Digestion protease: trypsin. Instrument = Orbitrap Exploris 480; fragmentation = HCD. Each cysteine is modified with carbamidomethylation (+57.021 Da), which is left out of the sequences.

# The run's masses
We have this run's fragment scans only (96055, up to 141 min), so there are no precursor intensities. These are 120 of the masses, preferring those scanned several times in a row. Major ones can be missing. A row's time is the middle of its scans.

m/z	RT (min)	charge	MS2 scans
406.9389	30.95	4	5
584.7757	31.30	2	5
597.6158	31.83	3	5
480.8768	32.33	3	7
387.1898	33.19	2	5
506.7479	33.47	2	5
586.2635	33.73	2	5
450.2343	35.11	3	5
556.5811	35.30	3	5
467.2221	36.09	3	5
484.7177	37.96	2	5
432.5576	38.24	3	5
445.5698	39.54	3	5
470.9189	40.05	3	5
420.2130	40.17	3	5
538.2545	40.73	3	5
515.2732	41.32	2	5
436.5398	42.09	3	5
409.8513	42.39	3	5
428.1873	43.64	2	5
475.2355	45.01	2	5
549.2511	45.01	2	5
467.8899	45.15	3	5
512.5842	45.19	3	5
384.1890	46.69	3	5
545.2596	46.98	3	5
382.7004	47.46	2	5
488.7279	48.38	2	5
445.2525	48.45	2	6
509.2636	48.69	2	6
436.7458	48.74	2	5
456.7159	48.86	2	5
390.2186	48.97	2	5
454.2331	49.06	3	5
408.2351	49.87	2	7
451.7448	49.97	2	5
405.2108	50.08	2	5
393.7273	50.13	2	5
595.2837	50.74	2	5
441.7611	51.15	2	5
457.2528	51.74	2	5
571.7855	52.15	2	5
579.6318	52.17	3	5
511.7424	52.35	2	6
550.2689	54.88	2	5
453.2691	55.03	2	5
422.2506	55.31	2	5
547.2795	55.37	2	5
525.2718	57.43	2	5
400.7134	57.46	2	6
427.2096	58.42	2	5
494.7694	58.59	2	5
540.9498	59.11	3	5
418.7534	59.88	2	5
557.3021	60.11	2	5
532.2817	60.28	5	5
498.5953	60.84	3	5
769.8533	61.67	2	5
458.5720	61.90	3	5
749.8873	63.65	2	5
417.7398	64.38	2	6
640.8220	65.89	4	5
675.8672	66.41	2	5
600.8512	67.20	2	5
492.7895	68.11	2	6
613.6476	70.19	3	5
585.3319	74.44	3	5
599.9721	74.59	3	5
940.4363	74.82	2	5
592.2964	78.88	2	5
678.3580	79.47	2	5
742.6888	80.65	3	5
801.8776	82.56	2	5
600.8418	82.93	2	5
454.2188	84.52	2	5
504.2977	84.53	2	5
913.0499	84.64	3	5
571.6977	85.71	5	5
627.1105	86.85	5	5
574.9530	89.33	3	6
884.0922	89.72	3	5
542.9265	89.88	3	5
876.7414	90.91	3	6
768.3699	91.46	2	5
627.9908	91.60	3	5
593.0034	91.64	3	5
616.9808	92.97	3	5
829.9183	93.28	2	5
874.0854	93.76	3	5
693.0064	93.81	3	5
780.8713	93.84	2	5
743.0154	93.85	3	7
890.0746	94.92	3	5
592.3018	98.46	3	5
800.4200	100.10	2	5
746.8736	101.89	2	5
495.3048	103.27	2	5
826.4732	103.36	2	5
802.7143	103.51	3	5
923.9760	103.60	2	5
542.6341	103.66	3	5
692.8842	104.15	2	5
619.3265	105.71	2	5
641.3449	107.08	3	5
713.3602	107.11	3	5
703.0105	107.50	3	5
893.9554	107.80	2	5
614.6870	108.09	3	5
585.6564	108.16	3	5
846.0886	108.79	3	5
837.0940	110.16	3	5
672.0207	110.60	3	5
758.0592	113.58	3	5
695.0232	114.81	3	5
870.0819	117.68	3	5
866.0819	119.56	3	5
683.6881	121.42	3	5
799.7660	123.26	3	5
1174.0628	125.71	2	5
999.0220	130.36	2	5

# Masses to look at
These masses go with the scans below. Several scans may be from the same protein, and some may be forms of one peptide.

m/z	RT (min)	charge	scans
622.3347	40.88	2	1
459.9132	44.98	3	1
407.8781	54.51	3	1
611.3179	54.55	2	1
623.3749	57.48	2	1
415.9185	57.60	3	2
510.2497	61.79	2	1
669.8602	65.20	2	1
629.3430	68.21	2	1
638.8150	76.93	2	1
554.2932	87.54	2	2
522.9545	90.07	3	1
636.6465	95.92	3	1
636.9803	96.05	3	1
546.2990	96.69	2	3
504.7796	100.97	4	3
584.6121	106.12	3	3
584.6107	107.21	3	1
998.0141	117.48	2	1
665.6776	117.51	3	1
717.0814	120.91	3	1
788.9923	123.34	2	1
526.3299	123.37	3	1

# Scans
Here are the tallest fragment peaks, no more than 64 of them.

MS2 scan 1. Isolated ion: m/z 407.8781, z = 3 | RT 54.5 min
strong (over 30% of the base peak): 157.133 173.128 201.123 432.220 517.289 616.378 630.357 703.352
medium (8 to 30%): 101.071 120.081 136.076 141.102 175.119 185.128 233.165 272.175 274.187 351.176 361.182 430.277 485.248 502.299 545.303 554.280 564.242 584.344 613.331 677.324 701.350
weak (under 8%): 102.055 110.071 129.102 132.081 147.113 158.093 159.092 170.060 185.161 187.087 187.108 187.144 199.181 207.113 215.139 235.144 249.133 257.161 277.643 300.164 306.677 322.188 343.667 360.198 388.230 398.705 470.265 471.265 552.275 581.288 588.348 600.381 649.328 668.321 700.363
Candidate sequences:
#1 DRYEIIAGER: confident, 99%
Protein: Chromosome partitioning protein (parB, Q1MA22, Rhizobium johnstonii)
Ions assigned: y4 at 432.220 | y1 at 175.119 | b4 at 564.242 | b5 at 677.324 | immonium Y at 136.076 | y3 at 361.182 | y5 at 545.303 | immonium E at 102.055 | a5 at 649.328 | y1-NH3 at 158.093

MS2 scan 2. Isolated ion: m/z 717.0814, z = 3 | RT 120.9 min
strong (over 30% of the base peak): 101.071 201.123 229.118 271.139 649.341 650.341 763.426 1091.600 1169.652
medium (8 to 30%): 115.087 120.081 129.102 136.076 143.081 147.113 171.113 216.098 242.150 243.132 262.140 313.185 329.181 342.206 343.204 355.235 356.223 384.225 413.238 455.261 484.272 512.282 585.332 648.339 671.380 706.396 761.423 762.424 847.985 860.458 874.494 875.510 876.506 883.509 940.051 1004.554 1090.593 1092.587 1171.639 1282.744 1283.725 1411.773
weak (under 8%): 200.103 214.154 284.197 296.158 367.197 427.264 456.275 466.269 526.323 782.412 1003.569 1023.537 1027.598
Candidate sequences:
#1 AAQLAGLIEIPVIIRDVDDK: confident, 99%
Protein: Chromosome partitioning protein (parB, Q1MA22, Rhizobium johnstonii)
Ions assigned: y10 at 1169.652 | b3 at 271.139 | immonium Q at 101.071 | internal-GLIE at 413.238 | b2 at 143.081 | internal-LAG at 242.150 | y15^2 at 847.985 | y2 at 262.140 | b4 at 384.225 | y10^2 at 585.332 | a2 at 115.087 | y16^2 at 883.509 | y1 at 147.113 | y1-H2O at 129.102 | b5 at 455.261 | y12 at 1411.773 | y11 at 1282.744 | internal-LAGL at 355.235 | y16-H2O^2 at 874.494 | y12^2 at 706.396 | y17^2 at 940.051 | y7 at 860.458 | b6 at 512.282 | internal-AQL at 313.185 | internal-GLI at 284.197 | b4-NH3 at 367.197 | a5 at 427.264

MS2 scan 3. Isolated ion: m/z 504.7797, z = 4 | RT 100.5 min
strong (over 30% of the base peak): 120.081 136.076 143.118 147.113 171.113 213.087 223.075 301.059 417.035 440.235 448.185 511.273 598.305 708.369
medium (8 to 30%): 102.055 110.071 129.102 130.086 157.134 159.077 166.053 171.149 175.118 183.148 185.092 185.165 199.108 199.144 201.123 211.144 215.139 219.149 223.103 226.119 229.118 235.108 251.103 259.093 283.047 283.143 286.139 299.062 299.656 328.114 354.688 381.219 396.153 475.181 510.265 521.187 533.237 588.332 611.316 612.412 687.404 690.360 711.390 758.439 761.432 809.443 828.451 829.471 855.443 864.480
Candidate sequences:
#1 LPDPVRDLLAAGSLSAGHAR: fairly confident, 90%
Protein: Chromosome partitioning protein (parB, Q1MA22, Rhizobium johnstonii)
Ions assigned: y6 at 598.305 | y5 at 511.273 | y4 at 440.235 | immonium H at 110.071 | y1 at 175.118 | y9 at 855.443 | a2 at 183.148 | y7 at 711.390 | b2 at 211.144 | y6^2 at 299.656
Another precursor seems to contribute: DLDKTIAAVQELAK (3+), giving y1 at 147.113 | b2 at 229.118 | y5 at 588.332 | y6 at 687.404 | y7 at 758.439 | b8 at 828.451 | y8 at 829.471

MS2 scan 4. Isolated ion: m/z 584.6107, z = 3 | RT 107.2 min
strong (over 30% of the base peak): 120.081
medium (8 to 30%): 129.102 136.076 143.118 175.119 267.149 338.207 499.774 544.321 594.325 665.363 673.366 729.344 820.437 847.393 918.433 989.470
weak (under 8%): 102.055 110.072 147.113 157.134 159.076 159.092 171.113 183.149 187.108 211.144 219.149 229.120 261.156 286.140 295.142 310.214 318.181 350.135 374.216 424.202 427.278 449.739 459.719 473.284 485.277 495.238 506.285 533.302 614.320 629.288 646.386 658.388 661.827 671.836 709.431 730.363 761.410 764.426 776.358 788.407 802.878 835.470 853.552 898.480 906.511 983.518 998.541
Candidate sequences:
#1 FFDDSELHDLASSIR: confident, 99%
Protein: Chromosome partitioning protein (parB, Q1MA22, Rhizobium johnstonii)
Ions assigned: immonium F at 120.081 | a2 at 267.149 | y13^2 at 729.344 | y1 at 175.119 | y7 at 761.410 | y8 at 898.480 | y14^2 at 802.878 | immonium H at 110.072 | y6 at 646.386 | y5 at 533.302 | y8^2 at 449.739 | y9^2 at 506.285 | b2 at 295.142 | immonium E at 102.055 | y11^2 at 614.320 | y12^2 at 671.836
Another precursor seems to contribute: LREDDFAAAVAGYLNK (3+), giving y1 at 147.113 | y2 at 261.156 | y5 at 594.325 | b5 at 629.288 | y6 at 665.363 | y7 at 764.426 | b6 at 776.358 | y8 at 835.470 | b7 at 847.393 | b8 at 918.433 | b9 at 989.470

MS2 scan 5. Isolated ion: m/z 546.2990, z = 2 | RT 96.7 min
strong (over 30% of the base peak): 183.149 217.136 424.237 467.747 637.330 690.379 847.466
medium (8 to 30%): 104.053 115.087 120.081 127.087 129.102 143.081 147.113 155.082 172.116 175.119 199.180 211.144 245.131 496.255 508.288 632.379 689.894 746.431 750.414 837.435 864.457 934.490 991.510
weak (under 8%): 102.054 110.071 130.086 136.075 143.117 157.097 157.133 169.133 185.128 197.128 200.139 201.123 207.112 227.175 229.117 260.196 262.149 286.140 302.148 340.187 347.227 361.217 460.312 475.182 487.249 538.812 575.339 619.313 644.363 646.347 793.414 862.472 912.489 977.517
Candidate sequences:
#1 MIPIEFVSR: confident, 99%
Protein: Chromosome partitioning protein (parB, Q1MA22, Rhizobium johnstonii)
Ions assigned: y7 at 847.466 | a2 at 217.136 | y5 at 637.330 | y7^2 at 424.237 | internal-IP-CO at 183.149 | y6 at 750.414 | internal-IP at 211.144 | b2 at 245.131 | y4 at 508.288 | y1 at 175.119 | immonium F at 120.081 | immonium M at 104.053 | internal-PIE at 340.187 | immonium E at 102.054 | y2 at 262.149 | y3 at 361.217 | y5-H2O at 619.313
Another precursor seems to contribute: VGPFDDISLK (2+), giving y1 at 147.113 | b2 at 157.097 | y2 at 260.196 | y3 at 347.227 | y4 at 460.312 | y5 at 575.339 | y7 at 837.435 | y8 at 934.490 | y9 at 991.510

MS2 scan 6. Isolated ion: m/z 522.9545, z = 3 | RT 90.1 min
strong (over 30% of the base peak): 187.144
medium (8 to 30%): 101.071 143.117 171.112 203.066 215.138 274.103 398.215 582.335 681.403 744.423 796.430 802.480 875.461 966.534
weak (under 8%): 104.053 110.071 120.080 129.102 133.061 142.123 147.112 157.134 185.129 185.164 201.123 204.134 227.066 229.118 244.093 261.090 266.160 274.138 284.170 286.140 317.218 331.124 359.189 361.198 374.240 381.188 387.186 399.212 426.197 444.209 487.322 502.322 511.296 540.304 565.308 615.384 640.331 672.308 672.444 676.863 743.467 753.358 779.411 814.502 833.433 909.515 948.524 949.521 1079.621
Candidate sequences:
#1 TLSDALGLDVAINHK: confident, 99%
Protein: Chromosome partitioning protein (parB, Q1MA22, Rhizobium johnstonii)
Ions assigned: a2 at 187.144 | internal-SDA at 274.103 | y9 at 966.534 | y7 at 796.430 | b2 at 215.138 | y5 at 582.335 | y6 at 681.403 | y3 at 398.215 | internal-SD at 203.066 | y4 at 511.296 | y8 at 909.515 | y2 at 284.170 | y1 at 147.112 | internal-LSDA at 387.186 | y10 at 1079.621 | internal-AL-CO at 157.134 | internal-GLD at 286.140 | internal-LS at 201.123 | y3-NH3 at 381.188 | b7-H2O at 640.331 | y1-H2O at 129.102 | y13^2 at 676.863 | immonium H at 110.071 | internal-AL at 185.129 | internal-LD at 229.118 | y2-H2O at 266.160 | y5-NH3 at 565.308 | y7-NH3 at 779.411 | y9-H2O at 948.524
Another precursor seems to contribute: GLMEQLGIGK (2+), giving b2 at 171.112 | y2 at 204.134 | y3 at 317.218 | y4 at 374.240 | y5 at 487.322 | y6 at 615.384 | y7 at 744.423 | y8 at 875.461

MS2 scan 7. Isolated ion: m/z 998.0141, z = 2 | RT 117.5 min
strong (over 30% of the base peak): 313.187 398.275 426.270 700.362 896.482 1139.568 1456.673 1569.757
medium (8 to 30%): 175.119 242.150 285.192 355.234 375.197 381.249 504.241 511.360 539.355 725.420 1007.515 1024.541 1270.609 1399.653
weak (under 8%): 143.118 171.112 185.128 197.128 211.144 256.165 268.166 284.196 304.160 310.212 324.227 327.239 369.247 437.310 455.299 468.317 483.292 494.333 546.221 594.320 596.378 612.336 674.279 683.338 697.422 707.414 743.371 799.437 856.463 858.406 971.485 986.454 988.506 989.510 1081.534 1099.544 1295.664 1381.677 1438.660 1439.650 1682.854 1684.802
Candidate sequences:
#1 GLAALIGEMDQPVPVEAER: confident, 99%
Protein: Chromosome partitioning protein (parB, Q1MA22, Rhizobium johnstonii)
Ions assigned: y13 at 1456.673 | y6 at 700.362 | y8 at 896.482 | b5 at 426.270 | b4 at 313.187 | y14 at 1569.757 | a5 at 398.275 | y10 at 1139.568 | y9 at 1024.541 | y11 at 1270.609 | b3 at 242.150 | b6 at 539.355 | y12 at 1399.653 | y3 at 375.197 | a6 at 511.360 | y4 at 504.241 | y9-NH3 at 1007.515 | y1 at 175.119 | a4 at 285.192 | internal-ALIG at 355.234 | b8 at 725.420 | y15 at 1682.854 | b11 at 1099.544 | internal-LAA at 256.165 | b2 at 171.112 | b13 at 1295.664 | y2 at 304.160 | b10 at 971.485 | b9 at 856.463 | y7 at 799.437 | b7 at 596.378 | y13-NH3 at 1439.650 | y13-H2O at 1438.660 | internal-PV at 197.128 | b8-H2O at 707.414 | a2 at 143.118 | a8 at 697.422 | y6-NH3 at 683.338 | internal-LAAL at 369.247 | internal-LIG at 284.196 | internal-LA at 185.128 | b11-H2O at 1081.534

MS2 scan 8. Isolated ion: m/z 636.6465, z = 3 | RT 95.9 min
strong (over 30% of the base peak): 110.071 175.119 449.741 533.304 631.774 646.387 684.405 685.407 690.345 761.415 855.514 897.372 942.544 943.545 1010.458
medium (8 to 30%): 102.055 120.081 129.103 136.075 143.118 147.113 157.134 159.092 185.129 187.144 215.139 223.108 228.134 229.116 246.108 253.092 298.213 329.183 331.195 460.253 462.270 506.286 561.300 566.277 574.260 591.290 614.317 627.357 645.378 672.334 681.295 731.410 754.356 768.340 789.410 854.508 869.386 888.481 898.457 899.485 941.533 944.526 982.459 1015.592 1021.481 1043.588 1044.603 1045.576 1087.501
Compared with scan 4, the neutral mass is about 156.11 Da heavier. Shared peaks include scan 4's y1, y5, y6, y7, y8^2, y9^2 and y11^2.
Candidate sequences:
#1 RFFDDSELHDLASSIR: confident, 99%
Protein: Chromosome partitioning protein (parB, Q1MA22, Rhizobium johnstonii)
Ions assigned: y7 at 761.415 | immonium H at 110.071 | b7 at 897.372 | b8 at 1010.458 | y6 at 646.387 | y8^2 at 449.741 | b10^2 at 631.774 | y1 at 175.119 | y5 at 533.304 | internal-LA at 185.129 | b5 at 681.295 | immonium F at 120.081 | immonium E at 102.055 | internal-LA-CO at 157.134 | a8 at 982.459 | y9^2 at 506.286 | b4 at 566.277 | internal-HD at 253.092 | b9^2 at 574.260 | internal-DL at 229.116 | y4 at 462.270 | y11^2 at 614.317 | b6 at 768.340 | internal-ASS at 246.108
Another precursor seems to contribute: GGITSGIPADLIR (2+), giving b3 at 228.134 | b4 at 329.183 | y6 at 684.405 | y8 at 854.508

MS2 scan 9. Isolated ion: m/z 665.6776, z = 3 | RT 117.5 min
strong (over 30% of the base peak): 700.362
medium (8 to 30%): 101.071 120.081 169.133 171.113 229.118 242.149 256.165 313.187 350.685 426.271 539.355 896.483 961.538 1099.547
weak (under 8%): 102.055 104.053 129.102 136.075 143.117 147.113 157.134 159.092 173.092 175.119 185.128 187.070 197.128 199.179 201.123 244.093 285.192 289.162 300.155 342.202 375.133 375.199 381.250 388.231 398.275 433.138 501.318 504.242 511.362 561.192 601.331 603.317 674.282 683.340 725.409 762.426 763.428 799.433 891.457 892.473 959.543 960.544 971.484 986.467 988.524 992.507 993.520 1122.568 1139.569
Same neutral mass as scan 7, at another charge and at about the same time. Shared peaks include scan 7's b11, y1, y3, y4, y6, y7, y8 and y10.
Candidate sequences:
#1 GLAALIGEMDQPVPVEAER: confident, 99%
Protein: Chromosome partitioning protein (parB, Q1MA22, Rhizobium johnstonii)
Ions assigned: y6 at 700.362 | y8 at 896.483 | internal-PV-CO at 169.133 | b5 at 426.271 | b4 at 313.187 | b3 at 242.149 | y6^2 at 350.685 | b11 at 1099.547 | internal-LAA at 256.165 | b6 at 539.355 | b2 at 171.113 | immonium Q at 101.071 | y1 at 175.119 | a5 at 398.275 | internal-PV at 197.128 | a2 at 143.117 | internal-LA at 185.128 | y4 at 504.242 | immonium E at 102.055 | a6 at 511.362 | immonium M at 104.053 | y3 at 375.199 | internal-GE at 187.070 | y7 at 799.433 | internal-LA-CO at 157.134 | internal-GEMD at 433.138 | internal-DQ at 244.093 | internal-MDQ at 375.133 | y6-NH3 at 683.340 | a4 at 285.192 | b10 at 971.484 | internal-IGE at 300.155 | y10 at 1139.569
Another precursor seems to contribute: VELAETVQETENFLVNR (3+), giving b2 at 229.118 | y2 at 289.162 | b3 at 342.202 | y3 at 388.231 | y4 at 501.318 | y6 at 762.426

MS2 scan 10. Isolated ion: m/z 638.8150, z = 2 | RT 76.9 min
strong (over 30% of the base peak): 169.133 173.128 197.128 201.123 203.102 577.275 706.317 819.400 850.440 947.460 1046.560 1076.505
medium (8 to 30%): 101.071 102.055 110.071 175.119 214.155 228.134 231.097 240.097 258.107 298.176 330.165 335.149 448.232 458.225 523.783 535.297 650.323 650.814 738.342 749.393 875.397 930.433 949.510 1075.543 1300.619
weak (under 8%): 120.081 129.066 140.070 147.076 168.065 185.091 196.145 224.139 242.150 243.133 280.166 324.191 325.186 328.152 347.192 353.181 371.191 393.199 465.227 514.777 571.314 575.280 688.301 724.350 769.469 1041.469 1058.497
Candidate sequences:
#1 SLEQLEEICR: confident, 99%
Protein: Chromosome partitioning protein (parB, Q1MA22, Rhizobium johnstonii)
Ions assigned: a2 at 173.128 | y5 at 706.317 | y6 at 819.400 | b2 at 201.123 | y8 at 1076.505 | y7 at 947.460 | y4 at 577.275 | y2 at 335.149 | y1 at 175.119 | y3 at 448.232 | internal-EQ-H2O at 240.097 | internal-EQ at 258.107 | b3 at 330.165 | immonium Q at 101.071 | y7-NH3 at 930.433 | b4 at 458.225 | immonium E at 102.055 | internal-LEQ-H2O at 353.181 | internal-LE at 243.133 | y5-H2O at 688.301 | internal-LEQ at 371.191 | y8-H2O at 1058.497 | y7-H2O^2 at 465.227
Another precursor seems to contribute: QIVQFPQSIHYSSPER (3+), giving b2 at 242.150 | y5 at 575.280 | y6 at 738.342 | y7 at 875.397 | y11 at 1300.619

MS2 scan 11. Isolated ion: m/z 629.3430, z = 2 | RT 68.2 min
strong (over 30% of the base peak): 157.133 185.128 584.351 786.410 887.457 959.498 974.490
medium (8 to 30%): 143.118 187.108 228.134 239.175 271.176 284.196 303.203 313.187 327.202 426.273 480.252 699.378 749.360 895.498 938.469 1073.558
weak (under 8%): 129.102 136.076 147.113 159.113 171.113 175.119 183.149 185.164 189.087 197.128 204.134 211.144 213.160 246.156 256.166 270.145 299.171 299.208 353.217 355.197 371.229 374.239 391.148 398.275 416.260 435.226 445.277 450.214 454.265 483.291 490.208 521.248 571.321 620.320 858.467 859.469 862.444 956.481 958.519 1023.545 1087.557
Candidate sequences:
#1 ALVSTSDPAGLAR: confident, 99%
Protein: Chromosome partitioning protein (parB, Q1MA22, Rhizobium johnstonii)
Ions assigned: y10 at 974.490 | b2 at 185.128 | y6 at 584.351 | a2 at 157.133 | y8 at 786.410 | y9 at 887.457 | y11 at 1073.558 | b3 at 284.196 | y7 at 699.378 | internal-VS at 187.108 | internal-AGLA at 313.187 | b4 at 371.229 | y2 at 246.156 | y1 at 175.119 | y10-H2O at 956.481 | internal-VS-CO at 159.113 | internal-ST at 189.087 | b5-H2O at 454.265 | y9-H2O^2 at 435.226 | b4-H2O at 353.217 | internal-LV-CO at 185.164 | y4 at 416.260 | internal-STSD at 391.148 | internal-LV at 213.160
Another precursor seems to contribute: AVGAPIEVAGM(+15.99)AR (2+), giving b2 at 171.113 | b3 at 228.134 | b4 at 299.171 | y4 at 450.214 | y5 at 521.248 | y6 at 620.320 | y7 at 749.360 | y8 at 862.444 | y9 at 959.498 | y11 at 1087.557

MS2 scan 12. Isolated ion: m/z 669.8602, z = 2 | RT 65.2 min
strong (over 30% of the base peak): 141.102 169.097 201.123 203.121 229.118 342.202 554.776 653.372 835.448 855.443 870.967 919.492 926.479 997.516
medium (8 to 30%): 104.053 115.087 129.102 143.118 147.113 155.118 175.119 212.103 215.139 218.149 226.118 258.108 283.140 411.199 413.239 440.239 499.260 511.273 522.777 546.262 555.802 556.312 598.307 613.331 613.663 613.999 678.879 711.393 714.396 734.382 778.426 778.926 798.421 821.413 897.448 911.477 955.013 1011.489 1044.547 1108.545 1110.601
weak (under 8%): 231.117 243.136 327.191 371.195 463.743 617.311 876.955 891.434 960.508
Relative to scan 3, the neutral mass is about 677.38 Da lighter. Shared peaks include that scan's y1, y4, y5, y6, y7 and y9.
Candidate sequences:
#1 DLLAAGSLSAGHAR: confident, 99%
Protein: Chromosome partitioning protein (parB, Q1MA22, Rhizobium johnstonii)
Ions assigned: y9 at 855.443 | y10 at 926.479 | y11 at 997.516 | b2 at 229.118 | b3 at 342.202 | a2 at 201.123 | y6 at 598.307 | b4 at 413.239 | y8 at 798.421 | y1 at 175.119 | y7 at 711.393 | y12^2 at 555.802 | y11^2 at 499.260 | y12 at 1110.601 | y4 at 440.239 | y5 at 511.273 | y10^2 at 463.743
Another precursor seems to contribute: VMPNYNVM(+15.99)GVAK (2+), giving y1 at 147.113 | y2 at 218.149 | b2 at 231.117 | y7 at 734.382 | y8 at 897.448 | y9 at 1011.489 | y10 at 1108.545

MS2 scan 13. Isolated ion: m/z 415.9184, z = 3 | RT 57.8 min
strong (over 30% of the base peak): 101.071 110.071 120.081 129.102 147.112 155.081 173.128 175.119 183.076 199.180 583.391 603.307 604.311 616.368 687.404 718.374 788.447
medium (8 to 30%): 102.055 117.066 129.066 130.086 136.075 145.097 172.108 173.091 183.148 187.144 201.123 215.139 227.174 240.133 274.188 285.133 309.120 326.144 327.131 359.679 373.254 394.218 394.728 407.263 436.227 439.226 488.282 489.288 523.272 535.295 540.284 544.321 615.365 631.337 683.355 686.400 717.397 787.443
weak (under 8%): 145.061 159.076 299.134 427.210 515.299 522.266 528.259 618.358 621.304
Candidate sequences:
#1 QHGIVQPIVVR: fairly confident, 90%
Protein: Chromosome partitioning protein (parB, Q1MA22, Rhizobium johnstonii)
Ions assigned: y1 at 175.119 | a1 at 101.071 | y5 at 583.391 | immonium H at 110.071 | b5 at 535.295 | y3 at 373.254 | b4 at 436.227 | y2 at 274.188

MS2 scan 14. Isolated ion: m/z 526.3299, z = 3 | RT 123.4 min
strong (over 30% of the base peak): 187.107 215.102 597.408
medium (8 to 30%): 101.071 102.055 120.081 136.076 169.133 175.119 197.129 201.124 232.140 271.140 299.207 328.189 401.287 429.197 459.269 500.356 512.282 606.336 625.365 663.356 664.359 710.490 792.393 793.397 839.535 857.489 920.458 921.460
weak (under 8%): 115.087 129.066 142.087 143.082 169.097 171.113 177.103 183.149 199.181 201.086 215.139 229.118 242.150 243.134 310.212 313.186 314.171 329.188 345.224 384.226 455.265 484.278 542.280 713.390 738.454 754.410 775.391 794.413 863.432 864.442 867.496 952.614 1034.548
Compared with scan 2, the neutral mass is about 572.25 Da lighter. Shared peaks include scan 2's b2, b3, b4, b5 and b6. Moved by the same mass, divided by the ion's charge: that scan's y10 to 597.408 (y5 here), y10^2 to 299.207 (y5^2 here), y11 to 710.490 (y6 here), y12 to 839.535 (y7 here).
Candidate sequences:
#1 AAQLAGLIEIPVIIR: confident, 99%
Protein: Chromosome partitioning protein (parB, Q1MA22, Rhizobium johnstonii)
Ions assigned: y5 at 597.408 | immonium E at 102.055 | b7 at 625.365 | y7 at 839.535 | immonium Q at 101.071 | y1 at 175.119 | y5^2 at 299.207 | b3 at 271.140 | b6 at 512.282 | y3 at 401.287 | y6 at 710.490 | y4 at 500.356 | b8 at 738.454 | internal-LAG at 242.150 | b9 at 867.496 | b4 at 384.226 | a2 at 115.087 | b2 at 143.082 | b5 at 455.265 | y8 at 952.614 | internal-IPV at 310.212 | internal-AQL at 313.186
Another precursor seems to contribute: DVVDILGAEGFNIGR (3+), giving b2 at 215.102 | y2 at 232.140 | b3 at 314.171 | y3 at 345.224 | b4 at 429.197 | y4 at 459.269 | b5 at 542.280 | y5 at 606.336 | y6 at 663.356 | y8 at 863.432 | y9 at 920.458

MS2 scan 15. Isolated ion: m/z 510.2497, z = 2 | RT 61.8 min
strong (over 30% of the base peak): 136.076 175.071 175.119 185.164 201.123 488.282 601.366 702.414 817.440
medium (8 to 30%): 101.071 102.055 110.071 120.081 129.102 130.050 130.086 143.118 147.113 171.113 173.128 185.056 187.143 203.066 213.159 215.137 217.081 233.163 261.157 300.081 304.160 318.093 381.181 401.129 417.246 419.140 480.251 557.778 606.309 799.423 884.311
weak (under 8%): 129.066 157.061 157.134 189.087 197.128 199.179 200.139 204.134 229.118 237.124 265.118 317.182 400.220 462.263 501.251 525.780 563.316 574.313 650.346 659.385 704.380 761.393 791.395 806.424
Candidate sequences:
#1 DSDTLALER: fairly confident, 90%
Protein: Chromosome partitioning protein (parB, Q1MA22, Rhizobium johnstonii)
Ions assigned: y4 at 488.282 | y5 at 601.366 | y6 at 702.414 | y7 at 817.440 | a2 at 175.071 | y1 at 175.119 | b2 at 203.066 | y3 at 417.246 | b2-H2O at 185.056 | b3-H2O at 300.081 | b4 at 419.140 | b4-H2O at 401.129 | internal-TL-CO at 187.143 | immonium E at 102.055 | internal-DT at 217.081 | y2 at 304.160 | b3 at 318.093 | internal-TL at 215.137 | y7-H2O at 799.423 | prec-H2O^2 at 501.251 | y3-NH3 at 400.220 | internal-DT-CO at 189.087 | internal-TL-H2O at 197.128

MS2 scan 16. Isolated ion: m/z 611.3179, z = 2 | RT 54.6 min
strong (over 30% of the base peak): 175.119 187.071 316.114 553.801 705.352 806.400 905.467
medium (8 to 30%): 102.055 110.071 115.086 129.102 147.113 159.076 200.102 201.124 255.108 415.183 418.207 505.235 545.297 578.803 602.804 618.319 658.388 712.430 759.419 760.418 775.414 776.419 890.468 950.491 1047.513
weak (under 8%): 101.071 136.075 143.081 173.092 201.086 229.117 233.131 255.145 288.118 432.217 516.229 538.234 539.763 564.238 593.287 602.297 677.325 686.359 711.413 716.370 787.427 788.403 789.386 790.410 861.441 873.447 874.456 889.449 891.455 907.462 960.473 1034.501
Same neutral mass as scan 1, at another charge and at about the same time. Recurring here: that scan's b4, b5, y1, y4 and y5.
Candidate sequences:
#1 DRYEIIAGER: confident, 99%
Protein: Chromosome partitioning protein (parB, Q1MA22, Rhizobium johnstonii)
Ions assigned: y9^2 at 553.801 | y1 at 175.119 | immonium E at 102.055 | y8 at 950.491 | b9 at 1047.513 | b2-NH3 at 255.108 | prec-NH3^2 at 602.804 | y5 at 545.297 | y6 at 658.388 | prec-H2O^2 at 602.297 | b6 at 790.410 | immonium Y at 136.075 | b7 at 861.441 | b4 at 564.238 | b5 at 677.325 | y7 at 787.427 | y4 at 432.217
Another precursor seems to contribute: DAEVTSLSGGER (2+), giving b2 at 187.071 | b3 at 316.114 | b4 at 415.183 | y5 at 505.235 | b5 at 516.229 | y6 at 618.319 | y7 at 705.352 | y8 at 806.400 | y9 at 905.467

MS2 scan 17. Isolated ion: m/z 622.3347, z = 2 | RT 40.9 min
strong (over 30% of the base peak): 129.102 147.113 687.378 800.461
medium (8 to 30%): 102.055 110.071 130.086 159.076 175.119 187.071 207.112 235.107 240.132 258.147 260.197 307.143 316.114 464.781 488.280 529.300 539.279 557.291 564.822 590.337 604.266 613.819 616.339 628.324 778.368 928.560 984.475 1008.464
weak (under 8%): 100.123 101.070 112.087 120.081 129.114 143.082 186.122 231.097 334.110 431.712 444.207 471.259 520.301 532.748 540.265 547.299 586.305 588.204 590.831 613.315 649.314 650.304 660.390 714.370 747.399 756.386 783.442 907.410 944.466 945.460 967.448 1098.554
Candidate sequences:
#1 DAEKLAQNNIK: confident, 99%
Protein: Chromosome partitioning protein (parB, Q1MA22, Rhizobium johnstonii)
Ions assigned: y1-H2O at 129.102 | y7 at 800.461 | y6 at 687.378 | y1 at 147.113 | b2 at 187.071 | b5 at 557.291 | a2 at 159.076 | y9^2 at 529.300 | y8 at 928.560 | y5 at 616.339 | prec-NH3^2 at 613.819 | b9 at 984.475 | y8^2 at 464.781 | y2 at 260.197 | y1-NH3 at 130.086 | b3 at 316.114 | immonium E at 102.055 | b5-H2O at 539.279 | b6 at 628.324 | y10^2 at 564.822 | y4 at 488.280 | b9-NH3 at 967.448 | b7 at 756.386 | immonium Q at 101.070 | y9-H2O^2 at 520.301 | b5-NH3 at 540.265 | b4 at 444.207 | y7-NH3 at 783.442 | y4-NH3 at 471.259

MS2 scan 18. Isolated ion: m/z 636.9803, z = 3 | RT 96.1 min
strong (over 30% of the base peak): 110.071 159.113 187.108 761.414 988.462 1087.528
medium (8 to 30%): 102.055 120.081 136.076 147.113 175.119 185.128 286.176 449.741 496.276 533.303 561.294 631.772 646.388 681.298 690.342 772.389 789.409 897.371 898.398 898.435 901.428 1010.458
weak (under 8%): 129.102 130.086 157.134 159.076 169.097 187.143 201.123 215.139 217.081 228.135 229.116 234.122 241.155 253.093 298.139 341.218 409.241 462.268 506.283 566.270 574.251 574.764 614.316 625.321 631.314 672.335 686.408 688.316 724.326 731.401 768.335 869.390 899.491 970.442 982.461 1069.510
Candidate sequences:
#1 RFFDDSELHDLASSIR with an M+1 precursor: confident, 99%
Protein: Chromosome partitioning protein (parB, Q1MA22, Rhizobium johnstonii)
Ions assigned: immonium H at 110.071 | y7 at 761.414 | b7 at 897.371 | b8 at 1010.458 | y6 at 646.388 | y5 at 533.303 | b10^2 at 631.772 | y8^2 at 449.741 | b5 at 681.298 | immonium E at 102.055 | y1 at 175.119 | immonium F at 120.081 | y9^2 at 506.283 | a8 at 982.461 | y4 at 462.268 | b4 at 566.270 | y11^2 at 614.316 | b11^2 at 688.316 | b6 at 768.335

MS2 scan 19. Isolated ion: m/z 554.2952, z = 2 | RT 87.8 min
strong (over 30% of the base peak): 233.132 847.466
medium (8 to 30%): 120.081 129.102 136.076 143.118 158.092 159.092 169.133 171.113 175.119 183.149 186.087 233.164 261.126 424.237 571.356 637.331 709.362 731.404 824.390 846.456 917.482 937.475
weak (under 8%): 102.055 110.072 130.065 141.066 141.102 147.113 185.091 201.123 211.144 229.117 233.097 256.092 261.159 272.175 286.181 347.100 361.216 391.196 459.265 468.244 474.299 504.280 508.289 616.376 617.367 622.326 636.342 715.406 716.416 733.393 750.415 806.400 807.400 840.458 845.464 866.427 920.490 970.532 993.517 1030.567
Against scan 5, this peptide measures about 15.99 Da heavier. The peaks in common include scan 5's y1, y3, y4, y5, y6, y7 and y7^2. Shifted by that mass: that scan's b2 to 261.126.
Candidate sequences:
#1 M(+15.99)IPIEFVSR: confident, 99%
Protein: Chromosome partitioning protein (parB, Q1MA22, Rhizobium johnstonii)
Ions assigned: y7 at 847.466 | a2 at 233.132 | immonium F at 120.081 | y5 at 637.331 | y1-NH3 at 158.092 | y7^2 at 424.237 | internal-IP-CO at 183.149 | y1 at 175.119 | b2 at 261.126 | immonium E at 102.055 | y6-NH3 at 733.393 | internal-IP at 211.144 | y4 at 508.289 | y6 at 750.415 | y3 at 361.216
Another precursor seems to contribute: NAVDCALWDLEAKR (3+), giving b2 at 186.087 | y5 at 616.376 | y6 at 731.404 | y7 at 917.482 | y8 at 1030.567

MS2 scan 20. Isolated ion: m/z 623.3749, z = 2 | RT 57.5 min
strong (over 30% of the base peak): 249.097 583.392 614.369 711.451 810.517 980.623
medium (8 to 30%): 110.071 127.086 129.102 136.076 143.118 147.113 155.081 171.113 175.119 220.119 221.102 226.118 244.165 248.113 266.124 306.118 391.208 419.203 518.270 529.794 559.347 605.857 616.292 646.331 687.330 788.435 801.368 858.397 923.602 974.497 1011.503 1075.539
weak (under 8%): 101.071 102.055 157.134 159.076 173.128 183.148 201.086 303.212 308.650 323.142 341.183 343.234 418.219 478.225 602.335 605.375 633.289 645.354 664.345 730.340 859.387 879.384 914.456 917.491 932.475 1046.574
Candidate sequences:
#1 QHGIVQPIVVR: confident, 99%
Protein: Chromosome partitioning protein (parB, Q1MA22, Rhizobium johnstonii)
Ions assigned: y9 at 980.623 | prec-H2O^2 at 614.369 | y7 at 810.517 | b2-NH3 at 249.097 | y5 at 583.392 | y6 at 711.451 | b2-H2O at 248.113 | b4-NH3 at 419.203 | b3-NH3 at 306.118 | internal-GI at 171.113 | y1 at 175.119 | internal-GI-CO at 143.118 | y10^2 at 559.347 | b2 at 266.124 | y8 at 923.602 | b5-NH3 at 518.270 | immonium H at 110.071 | b6-NH3 at 646.331 | b3 at 323.142 | b4-H2O at 418.219 | a1 at 101.071
Another precursor seems to contribute: GPAPDKYEPLNAPADADK (3+), giving y1 at 147.113 | b2 at 155.081 | b3 at 226.118 | y6 at 616.292 | y7 at 687.330 | y8 at 801.368 | b8 at 858.397 | y9 at 914.456 | y10 at 1011.503

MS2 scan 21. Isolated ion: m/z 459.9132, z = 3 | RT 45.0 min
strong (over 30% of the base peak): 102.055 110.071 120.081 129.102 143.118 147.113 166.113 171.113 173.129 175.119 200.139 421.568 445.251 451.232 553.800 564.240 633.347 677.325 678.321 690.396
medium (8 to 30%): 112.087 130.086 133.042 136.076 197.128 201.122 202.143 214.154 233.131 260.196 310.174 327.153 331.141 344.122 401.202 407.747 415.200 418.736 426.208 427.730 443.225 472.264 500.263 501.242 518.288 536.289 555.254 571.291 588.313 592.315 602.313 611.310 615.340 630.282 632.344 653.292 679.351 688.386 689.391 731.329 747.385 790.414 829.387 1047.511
Relative to scan 16, the neutral mass is about 156.10 Da heavier. Recurring here: scan 16's b4, b5, b6, b9 and y1.
Candidate sequences:
#1 DRYEIIAGERR: confident, 99%
Protein: Chromosome partitioning protein (parB, Q1MA22, Rhizobium johnstonii)
Ions assigned: y1 at 175.119 | y2^2 at 166.113 | b5 at 677.325 | immonium E at 102.055 | b4 at 564.240 | y9^2 at 553.800 | y10^3 at 421.568 | y5-NH3 at 571.291 | immonium Y at 136.076 | b6 at 790.414 | y7^2 at 407.747 | immonium R-NH3 at 112.087 | y8^2 at 472.264 | b9 at 1047.511 | b10^2 at 602.313
Another precursor seems to contribute: RGPDEM(+15.99)SFGNVR (3+), giving b4 at 426.208 | y4 at 445.251 | b5 at 555.254 | y6 at 679.351

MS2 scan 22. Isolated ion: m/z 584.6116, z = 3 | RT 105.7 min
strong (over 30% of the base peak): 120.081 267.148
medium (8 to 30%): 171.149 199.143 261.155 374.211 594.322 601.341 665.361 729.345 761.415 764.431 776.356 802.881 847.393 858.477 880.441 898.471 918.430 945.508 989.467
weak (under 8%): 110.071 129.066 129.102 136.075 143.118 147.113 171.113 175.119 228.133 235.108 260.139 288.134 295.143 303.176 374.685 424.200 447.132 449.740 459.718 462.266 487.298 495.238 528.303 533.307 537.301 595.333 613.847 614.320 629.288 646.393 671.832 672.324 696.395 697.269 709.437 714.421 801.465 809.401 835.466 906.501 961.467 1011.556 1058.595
Same precursor as scan 4, but 2 min earlier. Shared peaks include scan 4's y6, y7, y8, y8^2, y11^2, y12^2, y13^2 and y14^2.
Candidate sequences:
#1 FFDDSELHDLASSIR: confident, 99%
Protein: Chromosome partitioning protein (parB, Q1MA22, Rhizobium johnstonii)
Ions assigned: immonium F at 120.081 | a2 at 267.148 | y13^2 at 729.345 | y7 at 761.415 | y8 at 898.471 | y14^2 at 802.881 | y1 at 175.119 | y11^2 at 614.320 | y12^2 at 671.832 | y6 at 646.393 | b2 at 295.143 | y5 at 533.307 | immonium H at 110.071 | y8^2 at 449.740 | internal-DDSE at 447.132 | y4 at 462.266 | y9 at 1011.556
Another precursor seems to contribute: LREDDFAAAVAGYLNK (3+), giving y1 at 147.113 | y2 at 261.155 | y4 at 537.301 | y5 at 594.322 | b5 at 629.288 | y6 at 665.361 | y7 at 764.431 | b6 at 776.356 | y8 at 835.466 | b7 at 847.393 | y9 at 906.501 | b8 at 918.430 | b9 at 989.467

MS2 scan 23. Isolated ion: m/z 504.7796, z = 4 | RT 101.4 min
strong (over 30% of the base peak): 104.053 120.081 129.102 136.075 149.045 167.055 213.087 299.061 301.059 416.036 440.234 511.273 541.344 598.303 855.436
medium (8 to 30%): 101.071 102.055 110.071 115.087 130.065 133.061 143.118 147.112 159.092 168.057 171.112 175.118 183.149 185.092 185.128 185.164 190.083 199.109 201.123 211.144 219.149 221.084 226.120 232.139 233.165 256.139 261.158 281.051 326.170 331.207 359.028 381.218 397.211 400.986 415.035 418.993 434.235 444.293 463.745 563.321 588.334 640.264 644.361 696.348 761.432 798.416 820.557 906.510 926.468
Same precursor as scan 3. The peaks in common include scan 3's b2, y1, y4, y5, y6 and y9.
Candidate sequences:
#1 LPDPVRDLLAAGSLSAGHAR: confident, 99%
Protein: Chromosome partitioning protein (parB, Q1MA22, Rhizobium johnstonii)
Ions assigned: y6 at 598.303 | y4 at 440.234 | y5 at 511.273 | y9 at 855.436 | a2 at 183.149 | y1 at 175.118 | y10^2 at 463.745 | b8 at 906.510 | immonium H at 110.071 | b13-H2O^2 at 644.361 | b2 at 211.144 | b7^2 at 397.211 | y5^2 at 256.139 | b3 at 326.170 | y8 at 798.416 | y10 at 926.468

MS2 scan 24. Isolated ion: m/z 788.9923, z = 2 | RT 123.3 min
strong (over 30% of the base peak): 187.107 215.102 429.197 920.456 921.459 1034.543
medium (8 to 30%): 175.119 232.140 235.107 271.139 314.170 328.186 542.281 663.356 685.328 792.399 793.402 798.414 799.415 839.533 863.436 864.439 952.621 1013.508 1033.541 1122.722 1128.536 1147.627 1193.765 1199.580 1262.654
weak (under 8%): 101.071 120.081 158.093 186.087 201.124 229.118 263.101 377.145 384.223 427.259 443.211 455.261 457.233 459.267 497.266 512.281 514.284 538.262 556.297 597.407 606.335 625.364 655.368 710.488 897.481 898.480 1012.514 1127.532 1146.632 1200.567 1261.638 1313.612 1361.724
Same neutral mass as scan 14, at another charge and at about the same time. Shared peaks include scan 14's b5, b6, b7, y1, y5, y6, y7 and y8.
Candidate sequences:
#1 AAQLAGLIEIPVIIR: fairly confident, 90%
Protein: Chromosome partitioning protein (parB, Q1MA22, Rhizobium johnstonii)
Ions assigned: y10 at 1122.722 | y8 at 952.621 | y7 at 839.533 | b3 at 271.139 | y11 at 1193.765 | y1 at 175.119 | y5 at 597.407 | immonium Q at 101.071 | b5 at 455.261 | y6 at 710.488 | b4 at 384.223 | y1-NH3 at 158.093 | b7 at 625.364 | b6 at 512.281
Another precursor seems to contribute: DVVDILGAEGFNIGR (2+), giving b2 at 215.102 | y2 at 232.140 | b3 at 314.170 | b4 at 429.197 | y4 at 459.267 | b5 at 542.281 | y5 at 606.335 | b6 at 655.368 | y6 at 663.356 | y7 at 792.399 | y8 at 863.436 | y9 at 920.456 | y10 at 1033.541

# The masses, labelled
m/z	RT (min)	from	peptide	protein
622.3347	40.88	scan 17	DAEKLAQNNIK	parB
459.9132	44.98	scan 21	DRYEIIAGERR	parB
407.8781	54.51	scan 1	DRYEIIAGER	parB
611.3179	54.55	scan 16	DRYEIIAGER	parB
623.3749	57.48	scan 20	QHGIVQPIVVR	parB
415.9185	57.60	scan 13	QHGIVQPIVVR	parB
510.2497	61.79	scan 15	DSDTLALER	parB
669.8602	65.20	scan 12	DLLAAGSLSAGHAR	parB
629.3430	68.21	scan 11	ALVSTSDPAGLAR	parB
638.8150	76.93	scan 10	SLEQLEEICR	parB
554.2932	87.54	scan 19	M(+15.99)IPIEFVSR	parB
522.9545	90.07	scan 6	TLSDALGLDVAINHK	parB
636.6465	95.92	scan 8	RFFDDSELHDLASSIR	parB
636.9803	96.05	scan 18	RFFDDSELHDLASSIR with an M+1 precursor	parB
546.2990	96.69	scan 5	MIPIEFVSR	parB
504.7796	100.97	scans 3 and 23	LPDPVRDLLAAGSLSAGHAR	parB
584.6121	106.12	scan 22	FFDDSELHDLASSIR	parB
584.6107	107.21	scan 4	FFDDSELHDLASSIR	parB
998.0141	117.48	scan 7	GLAALIGEMDQPVPVEAER	parB
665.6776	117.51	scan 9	GLAALIGEMDQPVPVEAER	parB
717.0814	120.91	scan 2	AAQLAGLIEIPVIIRDVDDK	parB
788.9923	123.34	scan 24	AAQLAGLIEIPVIIR	parB
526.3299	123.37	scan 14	AAQLAGLIEIPVIIR	parB

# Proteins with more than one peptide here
- Scans 1, 2, 3, 4, 5, 6, 7, 8, 9, 10, 11, 12, 13, 14, 15, 16, 17, 18, 19, 20, 21, 22, 23 and 24: 16 peptides of Chromosome partitioning protein (parB, Q1MA22, Rhizobium johnstonii). These scans cover residues 13-31, 38-46, 53-79, 84-94, 97-116, 175-207, 218-228, 244-267 and 279-288 of its 293 residues.